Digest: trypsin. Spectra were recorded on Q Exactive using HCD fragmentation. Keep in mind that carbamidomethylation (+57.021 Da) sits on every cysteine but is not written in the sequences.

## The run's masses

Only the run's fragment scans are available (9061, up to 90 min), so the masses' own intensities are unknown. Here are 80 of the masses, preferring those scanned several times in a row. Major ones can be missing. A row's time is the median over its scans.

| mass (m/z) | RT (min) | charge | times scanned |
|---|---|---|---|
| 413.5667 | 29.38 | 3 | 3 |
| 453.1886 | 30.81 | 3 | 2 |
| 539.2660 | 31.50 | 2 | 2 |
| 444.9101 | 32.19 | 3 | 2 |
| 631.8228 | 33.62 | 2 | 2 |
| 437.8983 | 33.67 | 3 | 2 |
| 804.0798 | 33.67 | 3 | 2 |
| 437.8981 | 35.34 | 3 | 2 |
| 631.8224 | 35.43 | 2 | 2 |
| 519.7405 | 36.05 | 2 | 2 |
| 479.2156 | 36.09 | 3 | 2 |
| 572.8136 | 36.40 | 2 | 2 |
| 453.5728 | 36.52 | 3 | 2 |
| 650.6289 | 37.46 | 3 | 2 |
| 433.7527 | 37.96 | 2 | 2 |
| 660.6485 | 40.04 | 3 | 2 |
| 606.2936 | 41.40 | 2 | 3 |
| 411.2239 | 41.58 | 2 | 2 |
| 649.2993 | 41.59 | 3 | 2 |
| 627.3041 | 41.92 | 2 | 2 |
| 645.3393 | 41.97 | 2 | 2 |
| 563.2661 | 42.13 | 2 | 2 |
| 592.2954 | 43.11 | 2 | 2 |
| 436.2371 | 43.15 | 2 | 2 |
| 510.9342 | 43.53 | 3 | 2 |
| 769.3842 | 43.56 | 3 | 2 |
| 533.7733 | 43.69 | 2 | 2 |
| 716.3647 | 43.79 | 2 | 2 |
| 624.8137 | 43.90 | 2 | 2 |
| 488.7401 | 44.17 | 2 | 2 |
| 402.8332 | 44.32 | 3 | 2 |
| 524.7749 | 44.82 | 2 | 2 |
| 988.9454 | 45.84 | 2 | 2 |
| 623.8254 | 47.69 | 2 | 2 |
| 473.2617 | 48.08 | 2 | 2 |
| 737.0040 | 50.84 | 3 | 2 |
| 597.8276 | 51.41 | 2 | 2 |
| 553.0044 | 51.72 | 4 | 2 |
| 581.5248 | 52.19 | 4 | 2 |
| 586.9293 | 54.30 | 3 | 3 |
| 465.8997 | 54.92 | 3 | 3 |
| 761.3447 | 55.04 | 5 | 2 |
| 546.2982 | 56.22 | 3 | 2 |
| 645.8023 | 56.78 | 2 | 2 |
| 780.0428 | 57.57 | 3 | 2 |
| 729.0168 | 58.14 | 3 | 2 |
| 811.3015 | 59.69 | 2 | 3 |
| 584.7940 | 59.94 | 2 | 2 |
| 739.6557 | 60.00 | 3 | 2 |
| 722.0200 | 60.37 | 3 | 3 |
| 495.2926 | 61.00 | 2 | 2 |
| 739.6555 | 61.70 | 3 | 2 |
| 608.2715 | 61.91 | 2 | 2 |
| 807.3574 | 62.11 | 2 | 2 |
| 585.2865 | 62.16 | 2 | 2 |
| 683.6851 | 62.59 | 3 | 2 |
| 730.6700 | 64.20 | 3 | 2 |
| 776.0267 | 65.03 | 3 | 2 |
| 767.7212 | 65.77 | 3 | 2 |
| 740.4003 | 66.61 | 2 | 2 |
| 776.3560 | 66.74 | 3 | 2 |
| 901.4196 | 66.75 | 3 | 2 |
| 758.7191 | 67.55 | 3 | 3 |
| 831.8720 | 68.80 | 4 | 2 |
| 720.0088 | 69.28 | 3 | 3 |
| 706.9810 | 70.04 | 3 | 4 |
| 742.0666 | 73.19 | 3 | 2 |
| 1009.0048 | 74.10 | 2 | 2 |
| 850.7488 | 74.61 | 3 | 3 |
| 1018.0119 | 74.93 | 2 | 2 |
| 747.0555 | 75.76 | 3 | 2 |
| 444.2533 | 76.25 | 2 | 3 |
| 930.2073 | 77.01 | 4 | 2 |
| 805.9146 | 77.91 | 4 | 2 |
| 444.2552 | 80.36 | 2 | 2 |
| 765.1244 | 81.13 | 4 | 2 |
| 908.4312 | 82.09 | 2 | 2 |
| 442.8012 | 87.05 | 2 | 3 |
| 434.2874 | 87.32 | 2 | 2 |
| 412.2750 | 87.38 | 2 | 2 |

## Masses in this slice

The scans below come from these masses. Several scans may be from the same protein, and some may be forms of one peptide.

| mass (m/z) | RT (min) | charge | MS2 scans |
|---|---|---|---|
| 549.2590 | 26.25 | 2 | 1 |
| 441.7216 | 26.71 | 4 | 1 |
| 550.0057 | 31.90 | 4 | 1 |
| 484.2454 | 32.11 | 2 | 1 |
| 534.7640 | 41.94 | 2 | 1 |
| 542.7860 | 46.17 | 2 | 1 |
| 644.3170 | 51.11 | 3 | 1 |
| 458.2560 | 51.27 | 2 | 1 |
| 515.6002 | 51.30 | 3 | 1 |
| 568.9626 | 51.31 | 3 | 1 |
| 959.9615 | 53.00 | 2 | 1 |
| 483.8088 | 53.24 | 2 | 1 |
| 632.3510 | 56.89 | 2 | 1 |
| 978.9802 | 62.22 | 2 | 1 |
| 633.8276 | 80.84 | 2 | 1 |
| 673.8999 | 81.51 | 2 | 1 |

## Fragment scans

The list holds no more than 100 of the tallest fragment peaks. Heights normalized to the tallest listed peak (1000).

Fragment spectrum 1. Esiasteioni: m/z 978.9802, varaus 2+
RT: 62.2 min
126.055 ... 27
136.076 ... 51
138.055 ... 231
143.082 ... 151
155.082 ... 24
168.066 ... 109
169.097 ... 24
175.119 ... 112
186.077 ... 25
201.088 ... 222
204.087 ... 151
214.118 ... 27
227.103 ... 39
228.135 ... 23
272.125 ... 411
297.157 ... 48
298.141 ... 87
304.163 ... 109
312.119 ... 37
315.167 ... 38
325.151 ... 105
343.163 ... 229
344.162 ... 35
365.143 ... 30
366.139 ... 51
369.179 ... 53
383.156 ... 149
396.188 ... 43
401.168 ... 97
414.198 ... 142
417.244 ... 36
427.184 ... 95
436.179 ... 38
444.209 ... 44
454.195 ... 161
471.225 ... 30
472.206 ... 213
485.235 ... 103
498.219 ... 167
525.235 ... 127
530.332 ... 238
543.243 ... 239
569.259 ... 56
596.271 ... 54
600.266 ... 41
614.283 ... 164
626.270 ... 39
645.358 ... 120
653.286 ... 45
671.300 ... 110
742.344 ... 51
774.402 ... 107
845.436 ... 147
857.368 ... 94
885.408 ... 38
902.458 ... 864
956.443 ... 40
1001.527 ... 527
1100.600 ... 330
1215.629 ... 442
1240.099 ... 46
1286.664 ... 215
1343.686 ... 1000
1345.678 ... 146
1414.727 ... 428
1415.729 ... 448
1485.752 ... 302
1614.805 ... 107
Call: AAEAEAAGADVVGAEDLIER (confidence 99%)
Annotated peaks: 1343.686 (y13); 902.458 (y8); 1001.527 (y9); 1415.729 (y14 M+1); 1215.629 (y11); 1414.727 (y14); 272.125 (b3); 1100.600 (y10); 1485.752 (y15); 543.243 (b6); 530.332 (y4); 343.163 (b4); 201.088 (int AE); 1286.664 (y12); 472.206 (b5); 614.283 (b7); 454.195 (b5-H2O); 143.082 (b2); 845.436 (y7); 525.235 (b6-H2O); 645.358 (y5); 175.119 (y1); 671.300 (b8); 304.163 (y2); 1614.805 (y16); 774.402 (y6); 325.151 (b4-H2O); 401.168 (int AEAE); 857.368 (b10); 596.271 (b7-H2O); 742.344 (b9); 653.286 (b8-H2O); 444.209 (a5); 956.443 (b11); 315.167 (a4); 417.244 (y3); 228.135 (int VGA)

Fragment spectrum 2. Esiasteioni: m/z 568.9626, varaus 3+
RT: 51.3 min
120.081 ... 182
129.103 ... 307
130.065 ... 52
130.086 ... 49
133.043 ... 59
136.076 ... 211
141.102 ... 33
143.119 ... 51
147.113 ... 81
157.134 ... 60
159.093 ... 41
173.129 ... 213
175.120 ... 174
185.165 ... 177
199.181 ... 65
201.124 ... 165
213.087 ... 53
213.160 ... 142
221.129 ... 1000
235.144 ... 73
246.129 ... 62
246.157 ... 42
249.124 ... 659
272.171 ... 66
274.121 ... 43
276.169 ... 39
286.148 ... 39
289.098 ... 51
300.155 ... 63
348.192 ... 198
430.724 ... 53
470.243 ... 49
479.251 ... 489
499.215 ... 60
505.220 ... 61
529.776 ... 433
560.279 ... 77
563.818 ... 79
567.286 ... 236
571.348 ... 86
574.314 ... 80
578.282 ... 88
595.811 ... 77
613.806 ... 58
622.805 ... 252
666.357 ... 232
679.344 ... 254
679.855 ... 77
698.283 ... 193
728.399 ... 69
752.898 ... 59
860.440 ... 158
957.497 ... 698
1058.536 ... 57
Call: TFVLADTPGHVQYTR (confidence 99%)
Annotated peaks: 221.129 (a2); 957.497 (y8); 249.124 (b2); 479.251 (y8 2+); 529.776 (y9 2+); 679.344 (y12 2+); 622.805 (y11 2+); 567.286 (y4); 666.357 (y5); 136.076 (Y immonium); 348.192 (b3); 120.081 (F immonium); 185.165 (int VL-CO); 175.120 (y1); 860.440 (y7); 213.160 (int VL); 578.282 (y10-H2O 2+); 300.155 (int LAD); 613.806 (y11-H2O 2+); 1058.536 (y9); 430.724 (y7 2+); 470.243 (y8-H2O 2+); 276.169 (y2)

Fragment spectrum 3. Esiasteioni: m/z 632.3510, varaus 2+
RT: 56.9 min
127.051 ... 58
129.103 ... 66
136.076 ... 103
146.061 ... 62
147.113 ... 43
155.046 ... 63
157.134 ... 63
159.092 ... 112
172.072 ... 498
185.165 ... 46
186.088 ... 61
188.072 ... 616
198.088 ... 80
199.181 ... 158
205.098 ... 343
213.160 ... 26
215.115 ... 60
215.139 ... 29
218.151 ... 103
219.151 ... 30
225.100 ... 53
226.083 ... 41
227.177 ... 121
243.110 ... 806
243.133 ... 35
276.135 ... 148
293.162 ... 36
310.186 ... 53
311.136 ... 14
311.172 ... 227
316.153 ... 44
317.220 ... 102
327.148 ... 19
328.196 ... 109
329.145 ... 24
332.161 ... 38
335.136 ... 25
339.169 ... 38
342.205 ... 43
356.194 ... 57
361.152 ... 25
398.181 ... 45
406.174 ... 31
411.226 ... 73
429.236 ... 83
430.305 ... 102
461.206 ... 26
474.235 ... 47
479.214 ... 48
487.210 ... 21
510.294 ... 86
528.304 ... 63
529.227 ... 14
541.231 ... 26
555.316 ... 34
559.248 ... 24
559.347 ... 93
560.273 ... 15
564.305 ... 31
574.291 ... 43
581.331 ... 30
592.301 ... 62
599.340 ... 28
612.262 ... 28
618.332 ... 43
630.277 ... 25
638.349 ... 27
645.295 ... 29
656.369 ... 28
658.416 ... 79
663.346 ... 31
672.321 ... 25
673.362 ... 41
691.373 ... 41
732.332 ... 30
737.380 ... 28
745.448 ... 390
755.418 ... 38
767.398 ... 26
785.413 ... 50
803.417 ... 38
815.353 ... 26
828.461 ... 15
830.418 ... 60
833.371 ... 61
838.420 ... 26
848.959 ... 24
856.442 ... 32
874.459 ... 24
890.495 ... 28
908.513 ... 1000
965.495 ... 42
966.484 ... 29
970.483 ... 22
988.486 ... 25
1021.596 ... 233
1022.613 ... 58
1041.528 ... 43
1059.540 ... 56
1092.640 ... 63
Call: GNAIYSVELVAK (confidence 99%)
Annotated peaks: 908.513 (y8); 243.110 (b3); 172.072 (b2); 745.448 (y7); 1021.596 (y9); 136.076 (Y immonium); 218.151 (y2); 317.220 (y3); 430.305 (y4); 559.347 (y5); 429.236 (int SVEL); 658.416 (y6); 129.103 (y1-H2O); 1092.640 (y10); 155.046 (b2-NH3); 186.088 (int NA); 215.115 (a3); 356.194 (b4); 225.100 (b3-H2O); 479.214 (int YSVE); 185.165 (int LV-CO); 316.153 (int SVE); 147.113 (y1); 342.205 (int VEL); 226.083 (b3-NH3); 339.169 (b4-NH3); 243.133 (int EL); 215.139 (int EL-CO); 890.495 (y8-H2O); 213.160 (int LV)

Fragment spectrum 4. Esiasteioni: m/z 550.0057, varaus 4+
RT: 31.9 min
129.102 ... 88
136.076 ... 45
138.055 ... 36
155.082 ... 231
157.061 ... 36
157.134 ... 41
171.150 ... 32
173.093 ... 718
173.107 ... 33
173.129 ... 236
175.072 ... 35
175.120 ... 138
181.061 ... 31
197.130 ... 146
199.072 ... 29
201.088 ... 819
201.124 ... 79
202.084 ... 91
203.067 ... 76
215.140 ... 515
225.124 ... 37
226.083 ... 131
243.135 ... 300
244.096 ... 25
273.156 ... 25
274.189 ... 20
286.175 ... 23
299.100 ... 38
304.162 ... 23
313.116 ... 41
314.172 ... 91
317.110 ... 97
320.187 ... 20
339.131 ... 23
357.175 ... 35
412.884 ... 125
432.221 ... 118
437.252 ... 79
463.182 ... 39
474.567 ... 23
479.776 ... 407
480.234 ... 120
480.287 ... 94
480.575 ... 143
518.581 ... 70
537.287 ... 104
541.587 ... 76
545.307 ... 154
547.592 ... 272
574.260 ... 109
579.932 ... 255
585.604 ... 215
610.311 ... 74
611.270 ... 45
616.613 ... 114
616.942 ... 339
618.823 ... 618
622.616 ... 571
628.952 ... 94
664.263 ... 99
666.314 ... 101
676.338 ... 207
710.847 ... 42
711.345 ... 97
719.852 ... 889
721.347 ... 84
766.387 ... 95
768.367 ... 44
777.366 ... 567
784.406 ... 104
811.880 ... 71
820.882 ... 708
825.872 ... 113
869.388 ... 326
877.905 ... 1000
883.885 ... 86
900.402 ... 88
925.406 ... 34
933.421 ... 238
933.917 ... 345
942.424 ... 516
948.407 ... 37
Call: AEIENSDSDYDREKLQER (confidence 99%)
Annotated peaks: 877.905 (y14 2+); 719.852 (y11 2+); 201.088 (b2); 173.093 (a2); 820.882 (y13 2+); 618.823 (y9 2+); 777.366 (y12 2+); 942.424 (y15 2+); 215.140 (int EI-CO); 479.776 (y7 2+); 933.917 (y15-NH3 2+); 869.388 (y14-NH3 2+); 243.135 (int EI); 547.592 (y13 3+); 933.421 (y15-H2O 2+); 585.604 (y14 3+); 676.338 (y10 2+); 545.307 (y4); 175.120 (y1); 412.884 (y9 3+); 480.234 (y11 3+); 432.221 (y3); 537.287 (y8 2+); 666.314 (y16 3+); 711.345 (y11-NH3 2+); 317.110 (int NSD); 314.172 (b3); 202.084 (int NS); 203.067 (int SD); 610.311 (y9-NH3 2+); 811.880 (y13-H2O 2+); 518.581 (y12 3+); 136.076 (Y immonium); 768.367 (y12-H2O 2+); 710.847 (y11-H2O 2+); 299.100 (int NSD-H2O); 225.124 (int EI-H2O); 357.175 (int IEN); 175.072 (int SD-CO); 273.156 (y4 2+); 304.162 (y2); 286.175 (a3); 320.187 (y7 3+)

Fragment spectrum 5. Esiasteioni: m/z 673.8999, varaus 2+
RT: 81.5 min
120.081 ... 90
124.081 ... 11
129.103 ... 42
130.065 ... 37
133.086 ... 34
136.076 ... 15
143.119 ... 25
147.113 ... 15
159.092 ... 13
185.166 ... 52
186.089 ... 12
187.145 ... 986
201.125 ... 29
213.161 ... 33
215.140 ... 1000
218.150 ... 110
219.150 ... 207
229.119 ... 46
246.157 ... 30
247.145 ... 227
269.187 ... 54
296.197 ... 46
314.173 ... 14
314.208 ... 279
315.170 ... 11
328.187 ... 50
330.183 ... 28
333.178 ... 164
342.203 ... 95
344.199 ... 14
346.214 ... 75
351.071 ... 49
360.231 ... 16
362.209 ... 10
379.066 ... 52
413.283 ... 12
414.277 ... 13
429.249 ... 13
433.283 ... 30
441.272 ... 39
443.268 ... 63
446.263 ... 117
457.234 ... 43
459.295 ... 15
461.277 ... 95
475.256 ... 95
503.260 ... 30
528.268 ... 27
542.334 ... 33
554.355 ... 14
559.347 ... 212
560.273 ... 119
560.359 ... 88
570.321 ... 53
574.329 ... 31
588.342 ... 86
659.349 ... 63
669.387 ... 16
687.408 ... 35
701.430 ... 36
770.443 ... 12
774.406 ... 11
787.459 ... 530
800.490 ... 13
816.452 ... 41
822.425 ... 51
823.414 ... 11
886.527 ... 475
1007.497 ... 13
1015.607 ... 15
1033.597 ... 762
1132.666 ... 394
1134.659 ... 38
Call: TLVFVIDLLDAK (confidence 99%)
Annotated peaks: 215.140 (b2); 187.145 (a2); 1033.597 (y9); 787.459 (y7); 886.527 (y8); 1132.666 (y10); 314.208 (b3); 247.145 (int VF); 559.347 (y5); 219.150 (int VF-CO); 333.178 (y3); 446.263 (y4); 218.150 (y2); 342.203 (int IDL); 461.277 (b4); 475.256 (int FVID); 120.081 (F immonium); 346.214 (int VFV); 443.268 (b4-H2O); 185.166 (int LV-CO); 328.187 (int VID); 296.197 (b3-H2O); 229.119 (int ID); 457.234 (int DLLD); 129.103 (y1-H2O); 441.272 (int VIDL); 542.334 (b5-H2O); 213.161 (int LV); 433.283 (a4); 201.125 (y2-NH3); 360.231 (int LVF); 459.295 (int LVFV); 147.113 (y1); 770.443 (b7-H2O); 315.170 (y3-H2O)

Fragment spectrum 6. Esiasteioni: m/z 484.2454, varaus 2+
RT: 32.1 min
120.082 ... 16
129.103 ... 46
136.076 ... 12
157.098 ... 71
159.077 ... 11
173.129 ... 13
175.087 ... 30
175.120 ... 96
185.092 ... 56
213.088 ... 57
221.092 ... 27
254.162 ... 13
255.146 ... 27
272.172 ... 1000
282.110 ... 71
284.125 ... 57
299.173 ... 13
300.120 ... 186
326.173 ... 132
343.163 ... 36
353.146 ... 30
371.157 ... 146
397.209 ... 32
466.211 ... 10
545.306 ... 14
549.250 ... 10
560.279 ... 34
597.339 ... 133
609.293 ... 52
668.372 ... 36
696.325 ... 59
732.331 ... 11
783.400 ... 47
Call: SPDAPLDPR (confidence 99%)
Annotated peaks: 272.172 (y2); 300.120 (b3); 371.157 (b4); 597.339 (y5); 326.173 (int PLD); 175.120 (y1); 157.098 (a2); 282.110 (b3-H2O); 696.325 (b7); 284.125 (int PDA); 213.088 (int PD); 185.092 (b2); 609.293 (int PDAPLD); 783.400 (y7); 668.372 (y6); 343.163 (a4); 397.209 (int DAPL); 353.146 (b4-H2O); 255.146 (y2-NH3); 299.173 (y5 2+); 254.162 (y2-H2O)

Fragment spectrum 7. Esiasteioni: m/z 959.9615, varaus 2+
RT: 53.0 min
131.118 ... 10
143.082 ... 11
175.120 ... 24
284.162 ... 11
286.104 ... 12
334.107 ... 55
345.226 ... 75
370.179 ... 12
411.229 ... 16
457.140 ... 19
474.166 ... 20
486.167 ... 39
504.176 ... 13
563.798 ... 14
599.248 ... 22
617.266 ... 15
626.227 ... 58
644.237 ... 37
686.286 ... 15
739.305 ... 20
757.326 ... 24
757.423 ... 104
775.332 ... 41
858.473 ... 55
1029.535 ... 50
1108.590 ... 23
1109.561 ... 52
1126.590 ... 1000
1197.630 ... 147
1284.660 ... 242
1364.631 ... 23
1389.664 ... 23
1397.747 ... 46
Call: SMDSTLSAPGNTPSLDAVR (confidence 99%)
Annotated peaks: 1126.590 (y11); 1284.660 (y13); 1197.630 (y12); 757.423 (y7); 345.226 (y3); 334.107 (b3); 858.473 (y8); 1109.561 (y11-NH3); 1029.535 (y10); 1397.747 (y14); 775.332 (b8-H2O); 175.120 (y1); 617.266 (b6-H2O); 563.798 (y11 2+); 504.176 (b5-H2O)

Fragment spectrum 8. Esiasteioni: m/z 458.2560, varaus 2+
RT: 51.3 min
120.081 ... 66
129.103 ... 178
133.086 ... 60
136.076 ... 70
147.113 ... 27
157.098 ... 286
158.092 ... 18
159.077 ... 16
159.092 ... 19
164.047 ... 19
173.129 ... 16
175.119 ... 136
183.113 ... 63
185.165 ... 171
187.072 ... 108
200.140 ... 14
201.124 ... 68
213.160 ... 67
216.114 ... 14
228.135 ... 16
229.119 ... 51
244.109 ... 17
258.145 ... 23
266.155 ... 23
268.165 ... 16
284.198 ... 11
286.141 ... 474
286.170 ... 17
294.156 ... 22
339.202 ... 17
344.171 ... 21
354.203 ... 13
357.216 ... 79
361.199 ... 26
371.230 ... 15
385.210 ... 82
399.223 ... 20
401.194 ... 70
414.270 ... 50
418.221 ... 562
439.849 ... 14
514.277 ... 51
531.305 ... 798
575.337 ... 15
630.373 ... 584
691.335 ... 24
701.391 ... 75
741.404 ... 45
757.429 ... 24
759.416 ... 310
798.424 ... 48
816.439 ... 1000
Call: VGEVIGWR (confidence 99%)
Annotated peaks: 816.439 (y7); 531.305 (y4); 630.373 (y5); 418.221 (y3); 286.141 (b3); 759.416 (y6); 157.098 (b2); 129.103 (a2); 185.165 (int VI-CO); 175.119 (y1); 187.072 (int GE); 385.210 (b4); 357.216 (a4); 401.194 (y3-NH3); 201.124 (int EV-CO); 213.160 (int VI); 514.277 (y4-NH3); 229.119 (int EV); 798.424 (y7-H2O); 361.199 (y2); 266.155 (y4 2+); 258.145 (a3); 344.171 (y2-NH3); 399.223 (int GEVI); 159.092 (W immonium); 158.092 (y1-NH3); 244.109 (int GW); 159.077 (int GE-CO); 216.114 (int GW-CO)

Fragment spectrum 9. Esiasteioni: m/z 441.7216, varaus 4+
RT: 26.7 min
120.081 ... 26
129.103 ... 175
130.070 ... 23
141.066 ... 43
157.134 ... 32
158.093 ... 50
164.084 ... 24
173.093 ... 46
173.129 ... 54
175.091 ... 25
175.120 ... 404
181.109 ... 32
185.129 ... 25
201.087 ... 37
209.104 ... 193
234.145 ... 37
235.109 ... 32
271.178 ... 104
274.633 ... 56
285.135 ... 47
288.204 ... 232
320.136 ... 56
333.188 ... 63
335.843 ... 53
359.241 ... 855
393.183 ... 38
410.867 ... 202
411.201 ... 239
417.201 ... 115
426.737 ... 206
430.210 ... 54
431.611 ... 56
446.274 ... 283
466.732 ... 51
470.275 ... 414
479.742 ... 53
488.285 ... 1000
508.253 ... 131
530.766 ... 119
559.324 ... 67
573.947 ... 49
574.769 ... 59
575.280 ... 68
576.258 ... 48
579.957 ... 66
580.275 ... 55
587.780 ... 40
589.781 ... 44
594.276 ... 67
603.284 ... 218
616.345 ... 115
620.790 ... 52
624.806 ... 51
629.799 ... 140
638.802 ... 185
Call: HAETHKEVTDGAEALR (confidence 99%)
Annotated peaks: 488.285 (y4); 359.241 (y3); 470.275 (y4-H2O); 175.120 (y1); 288.204 (y2); 603.284 (b11 2+); 209.104 (b2); 638.802 (b12 2+); 629.799 (b12-H2O 2+); 508.253 (b9-H2O 2+); 530.766 (y10 2+); 417.201 (b7 2+); 616.345 (y6); 271.178 (y2-NH3); 559.324 (y5); 594.276 (b11-H2O 2+); 574.769 (b10 2+); 320.136 (b3-H2O); 466.732 (b8 2+); 158.093 (y1-NH3); 576.258 (b5); 173.093 (int AE-CO); 201.087 (int AE); 157.134 (int AL-CO); 181.109 (a2); 185.129 (int AL)

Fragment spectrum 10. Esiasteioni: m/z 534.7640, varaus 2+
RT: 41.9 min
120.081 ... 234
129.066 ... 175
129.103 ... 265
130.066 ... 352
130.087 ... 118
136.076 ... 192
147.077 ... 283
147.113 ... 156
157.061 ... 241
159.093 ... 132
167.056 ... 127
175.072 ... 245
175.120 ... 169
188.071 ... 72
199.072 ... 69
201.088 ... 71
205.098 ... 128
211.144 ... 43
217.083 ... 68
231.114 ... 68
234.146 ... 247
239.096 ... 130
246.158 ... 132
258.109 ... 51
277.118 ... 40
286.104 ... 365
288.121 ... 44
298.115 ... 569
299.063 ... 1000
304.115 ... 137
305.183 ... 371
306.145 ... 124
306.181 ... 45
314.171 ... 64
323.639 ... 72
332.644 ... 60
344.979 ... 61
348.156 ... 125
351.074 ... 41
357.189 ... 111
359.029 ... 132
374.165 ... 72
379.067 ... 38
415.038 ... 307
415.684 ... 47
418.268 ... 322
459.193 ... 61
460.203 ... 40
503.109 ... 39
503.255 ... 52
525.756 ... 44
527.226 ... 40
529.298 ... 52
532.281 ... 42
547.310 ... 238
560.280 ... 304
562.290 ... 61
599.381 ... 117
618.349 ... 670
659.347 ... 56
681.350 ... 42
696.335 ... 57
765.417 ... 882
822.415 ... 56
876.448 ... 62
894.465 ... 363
Call: SSEFAEIASK (confidence 99%)
Annotated peaks: 765.417 (y7); 618.349 (y6); 305.183 (y3); 286.104 (b3-H2O); 894.465 (y8); 418.268 (y4); 147.077 (a2); 129.103 (y1-H2O); 234.146 (y2); 175.072 (b2); 157.061 (b2-H2O); 547.310 (y5); 120.081 (F immonium); 147.113 (y1); 304.115 (b3); 348.156 (int EFA); 130.087 (y1-NH3); 201.088 (int AE); 199.072 (int SE-H2O); 217.083 (int SE); 314.171 (int AEI); 876.448 (y8-H2O); 529.298 (y5-H2O); 525.756 (precursor-H2O 2+); 277.118 (int EF)

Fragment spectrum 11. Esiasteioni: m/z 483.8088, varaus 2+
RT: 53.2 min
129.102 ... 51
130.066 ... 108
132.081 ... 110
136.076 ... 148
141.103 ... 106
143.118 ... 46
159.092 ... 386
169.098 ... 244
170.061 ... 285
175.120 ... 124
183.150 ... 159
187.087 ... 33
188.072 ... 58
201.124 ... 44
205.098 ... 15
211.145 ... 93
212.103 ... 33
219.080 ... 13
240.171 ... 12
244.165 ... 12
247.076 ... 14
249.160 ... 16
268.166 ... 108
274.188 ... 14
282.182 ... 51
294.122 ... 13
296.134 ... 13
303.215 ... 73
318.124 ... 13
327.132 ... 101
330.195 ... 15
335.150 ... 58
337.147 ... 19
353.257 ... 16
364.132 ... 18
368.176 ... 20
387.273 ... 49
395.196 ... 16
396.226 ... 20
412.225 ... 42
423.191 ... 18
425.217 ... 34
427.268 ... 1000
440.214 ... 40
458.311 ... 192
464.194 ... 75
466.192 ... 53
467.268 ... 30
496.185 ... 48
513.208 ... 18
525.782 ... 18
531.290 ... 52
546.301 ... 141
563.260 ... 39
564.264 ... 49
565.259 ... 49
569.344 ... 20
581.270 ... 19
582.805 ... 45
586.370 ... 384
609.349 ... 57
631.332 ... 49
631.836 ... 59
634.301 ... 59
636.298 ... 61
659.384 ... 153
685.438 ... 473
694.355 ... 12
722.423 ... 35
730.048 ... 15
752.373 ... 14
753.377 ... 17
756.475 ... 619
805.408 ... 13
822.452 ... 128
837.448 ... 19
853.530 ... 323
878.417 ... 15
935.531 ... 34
Call: IPAVQALVR (confidence 99%)
Annotated peaks: 427.268 (y8 2+); 756.475 (y7); 685.438 (y6); 586.370 (y5); 853.530 (y8); 169.098 (int PA); 458.311 (y4); 183.150 (a2); 175.120 (y1); 268.166 (int PAV); 141.103 (int PA-CO); 211.145 (b2); 282.182 (b3); 387.273 (y3); 396.226 (int PAVQ); 569.344 (y5-NH3); 274.188 (y2)
Looks chimeric with: WPNDLYLQDRK/3 at m/z 483.25, with 303.215 (y2); 513.208 (b4); 546.301 (y4); 659.384 (y5); 822.452 (y6); 935.531 (y7)

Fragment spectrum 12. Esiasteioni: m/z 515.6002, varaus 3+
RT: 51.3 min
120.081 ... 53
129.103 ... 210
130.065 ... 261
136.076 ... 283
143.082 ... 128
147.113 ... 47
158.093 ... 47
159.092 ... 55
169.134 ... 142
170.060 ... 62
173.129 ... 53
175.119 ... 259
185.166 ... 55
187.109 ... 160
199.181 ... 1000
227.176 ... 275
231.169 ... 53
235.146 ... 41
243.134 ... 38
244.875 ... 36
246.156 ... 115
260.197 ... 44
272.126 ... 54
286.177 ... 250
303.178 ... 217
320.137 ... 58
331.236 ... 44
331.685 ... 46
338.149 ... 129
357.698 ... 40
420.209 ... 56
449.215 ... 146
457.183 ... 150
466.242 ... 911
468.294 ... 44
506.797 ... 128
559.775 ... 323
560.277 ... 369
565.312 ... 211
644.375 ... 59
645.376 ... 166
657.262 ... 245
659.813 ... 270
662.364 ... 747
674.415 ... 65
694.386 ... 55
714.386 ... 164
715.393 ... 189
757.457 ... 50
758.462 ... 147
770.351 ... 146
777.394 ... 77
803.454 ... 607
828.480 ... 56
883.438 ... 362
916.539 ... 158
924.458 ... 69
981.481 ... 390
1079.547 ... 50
Call: LIAEHGFDPVYGAR (confidence 99%)
Annotated peaks: 199.181 (a2); 466.242 (y4); 662.364 (y6); 981.481 (y9); 560.277 (y10 2+ M+1); 883.438 (b8); 559.775 (y10 2+); 136.076 (Y immonium); 227.176 (b2); 659.813 (y12 2+); 175.119 (y1); 303.178 (y3); 565.312 (y5); 457.183 (int HGFD); 449.215 (y4-NH3); 338.149 (int AEH); 246.156 (y2); 777.394 (y7); 924.458 (y8); 320.137 (int AEH-H2O); 120.081 (F immonium); 1079.547 (b10); 158.093 (y1-NH3); 331.685 (y6 2+)

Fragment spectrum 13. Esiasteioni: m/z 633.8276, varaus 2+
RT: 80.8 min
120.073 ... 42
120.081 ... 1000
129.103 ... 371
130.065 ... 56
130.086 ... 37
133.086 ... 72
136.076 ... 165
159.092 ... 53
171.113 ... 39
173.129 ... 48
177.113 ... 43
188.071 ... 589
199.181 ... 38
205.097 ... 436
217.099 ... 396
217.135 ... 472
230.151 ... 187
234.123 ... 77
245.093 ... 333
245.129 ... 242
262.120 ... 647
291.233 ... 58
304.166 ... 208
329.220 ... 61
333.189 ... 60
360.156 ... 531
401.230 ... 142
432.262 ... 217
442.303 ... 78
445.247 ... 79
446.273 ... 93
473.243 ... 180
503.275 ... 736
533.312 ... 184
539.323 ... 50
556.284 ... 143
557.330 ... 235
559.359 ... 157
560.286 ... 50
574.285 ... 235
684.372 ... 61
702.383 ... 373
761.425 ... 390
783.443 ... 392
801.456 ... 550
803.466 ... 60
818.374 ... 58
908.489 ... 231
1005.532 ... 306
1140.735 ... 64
Call: FNPFDLTKVW (confidence 99%)
Annotated peaks: 120.081 (F immonium); 503.275 (y8 2+); 262.120 (b2); 360.156 (int PFD); 217.135 (int PF-CO); 205.097 (y1); 761.425 (y6); 702.383 (int PFDLTK); 245.093 (b2-NH3); 1005.532 (y8); 245.129 (int PF); 574.285 (int PFDLT); 908.489 (y7); 432.262 (y3); 304.166 (y2); 230.151 (int TK); 533.312 (y4); 473.243 (b8-H2O 2+); 442.303 (int LTKV); 234.123 (a2); 329.220 (int TKV); 818.374 (b7-NH3); 159.092 (W immonium)

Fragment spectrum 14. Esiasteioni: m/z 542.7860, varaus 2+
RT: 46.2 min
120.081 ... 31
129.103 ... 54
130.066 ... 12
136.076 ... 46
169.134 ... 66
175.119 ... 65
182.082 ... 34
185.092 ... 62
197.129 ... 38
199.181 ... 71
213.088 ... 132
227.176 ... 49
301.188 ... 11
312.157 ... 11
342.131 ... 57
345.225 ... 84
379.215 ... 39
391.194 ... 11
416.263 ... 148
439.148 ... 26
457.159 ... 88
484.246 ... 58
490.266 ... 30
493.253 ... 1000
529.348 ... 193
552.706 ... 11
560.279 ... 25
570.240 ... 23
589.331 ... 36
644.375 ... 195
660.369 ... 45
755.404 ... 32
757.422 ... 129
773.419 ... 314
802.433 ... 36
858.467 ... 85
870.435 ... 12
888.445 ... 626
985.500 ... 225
Call: VPDEDLAGLR (confidence 99%)
Annotated peaks: 493.253 (y9 2+); 888.445 (y8); 773.419 (y7); 985.500 (y9); 644.375 (y6); 529.348 (y5); 416.263 (y4); 213.088 (int PD); 457.159 (int PDED); 345.225 (y3); 169.134 (a2); 175.119 (y1); 185.092 (int PD-CO); 484.246 (y9-H2O 2+); 342.131 (int PDE); 197.129 (b2); 755.404 (y7-H2O); 570.240 (int PDEDL); 870.435 (y8-H2O); 312.157 (b3)

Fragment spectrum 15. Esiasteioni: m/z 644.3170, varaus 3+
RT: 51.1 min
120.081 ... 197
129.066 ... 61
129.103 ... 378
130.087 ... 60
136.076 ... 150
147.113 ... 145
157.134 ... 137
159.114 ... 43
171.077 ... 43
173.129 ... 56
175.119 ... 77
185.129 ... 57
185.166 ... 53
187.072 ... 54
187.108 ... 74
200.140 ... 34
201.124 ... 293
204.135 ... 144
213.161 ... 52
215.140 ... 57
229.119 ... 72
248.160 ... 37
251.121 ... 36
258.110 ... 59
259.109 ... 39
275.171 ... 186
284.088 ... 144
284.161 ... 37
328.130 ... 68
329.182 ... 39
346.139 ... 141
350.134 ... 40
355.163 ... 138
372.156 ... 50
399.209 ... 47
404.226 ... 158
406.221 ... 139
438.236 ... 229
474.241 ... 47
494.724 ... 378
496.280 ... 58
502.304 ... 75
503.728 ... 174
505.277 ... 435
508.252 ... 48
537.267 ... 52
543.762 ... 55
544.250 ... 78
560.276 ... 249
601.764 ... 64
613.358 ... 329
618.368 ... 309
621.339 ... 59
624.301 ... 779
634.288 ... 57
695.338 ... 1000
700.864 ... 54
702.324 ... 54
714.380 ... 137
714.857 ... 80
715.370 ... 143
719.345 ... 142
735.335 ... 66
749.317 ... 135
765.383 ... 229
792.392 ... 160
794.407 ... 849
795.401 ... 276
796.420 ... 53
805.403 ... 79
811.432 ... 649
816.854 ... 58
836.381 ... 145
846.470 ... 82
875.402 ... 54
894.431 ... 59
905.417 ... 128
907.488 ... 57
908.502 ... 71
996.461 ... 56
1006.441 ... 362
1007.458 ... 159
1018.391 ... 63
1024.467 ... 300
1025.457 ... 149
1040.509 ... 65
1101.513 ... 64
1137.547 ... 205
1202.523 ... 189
Call: AGESKDFTSTLVAGEYAGK (confidence 99%)
Annotated peaks: 695.338 (y7); 794.407 (y8); 624.301 (y6); 129.103 (y1-H2O); 1024.467 (b10); 560.276 (b11-H2O 2+); 438.236 (y4); 1137.547 (b11); 120.081 (F immonium); 275.171 (y3); 503.728 (b10-H2O 2+); 136.076 (Y immonium); 147.113 (y1); 836.381 (b8); 204.135 (y2); 187.108 (y2-NH3); 735.335 (b7); 129.066 (b2); 130.087 (y1-NH3); 258.110 (b3); 215.140 (int TL); 907.488 (y9); 996.461 (a10); 187.072 (int GE); 185.166 (int LV-CO); 213.161 (int LV); 350.134 (int GEY)

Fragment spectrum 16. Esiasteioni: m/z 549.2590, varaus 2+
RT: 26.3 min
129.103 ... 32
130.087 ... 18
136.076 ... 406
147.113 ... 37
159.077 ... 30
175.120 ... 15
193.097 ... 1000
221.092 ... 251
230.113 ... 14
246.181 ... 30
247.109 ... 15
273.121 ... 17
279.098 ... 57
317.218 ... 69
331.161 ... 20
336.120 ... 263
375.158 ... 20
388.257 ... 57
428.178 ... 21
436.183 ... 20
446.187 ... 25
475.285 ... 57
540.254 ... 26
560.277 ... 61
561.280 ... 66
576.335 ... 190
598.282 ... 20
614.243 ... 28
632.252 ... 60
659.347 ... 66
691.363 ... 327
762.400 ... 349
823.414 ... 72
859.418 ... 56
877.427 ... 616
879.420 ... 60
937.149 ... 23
Call: GYDADTSAAVK (confidence 99%)
Annotated peaks: 193.097 (a2); 877.427 (y9); 136.076 (Y immonium); 762.400 (y8); 691.363 (y7); 336.120 (b3); 221.092 (b2); 576.335 (y6); 317.218 (y3); 279.098 (int YD); 475.285 (y5); 388.257 (y4); 859.418 (y9-H2O); 147.113 (y1); 129.103 (y1-H2O); 159.077 (int SA); 246.181 (y2); 540.254 (precursor-H2O 2+); 331.161 (int TSAA); 130.087 (y1-NH3); 230.113 (int SAA)

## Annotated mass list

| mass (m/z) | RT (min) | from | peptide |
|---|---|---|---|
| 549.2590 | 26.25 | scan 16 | GYDADTSAAVK |
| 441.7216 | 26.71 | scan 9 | HAETHKEVTDGAEALR |
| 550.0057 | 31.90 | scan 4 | AEIENSDSDYDREKLQER |
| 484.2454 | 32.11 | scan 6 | SPDAPLDPR |
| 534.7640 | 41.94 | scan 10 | SSEFAEIASK |
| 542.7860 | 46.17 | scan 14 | VPDEDLAGLR |
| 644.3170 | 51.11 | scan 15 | AGESKDFTSTLVAGEYAGK |
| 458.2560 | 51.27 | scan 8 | VGEVIGWR |
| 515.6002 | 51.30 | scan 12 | LIAEHGFDPVYGAR |
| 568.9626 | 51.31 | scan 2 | TFVLADTPGHVQYTR |
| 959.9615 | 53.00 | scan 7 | SMDSTLSAPGNTPSLDAVR |
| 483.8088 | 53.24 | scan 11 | IPAVQALVR |
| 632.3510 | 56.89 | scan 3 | GNAIYSVELVAK |
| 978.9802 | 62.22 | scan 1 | AAEAEAAGADVVGAEDLIER |
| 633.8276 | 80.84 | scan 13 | FNPFDLTKVW |
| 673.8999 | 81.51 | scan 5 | TLVFVIDLLDAK |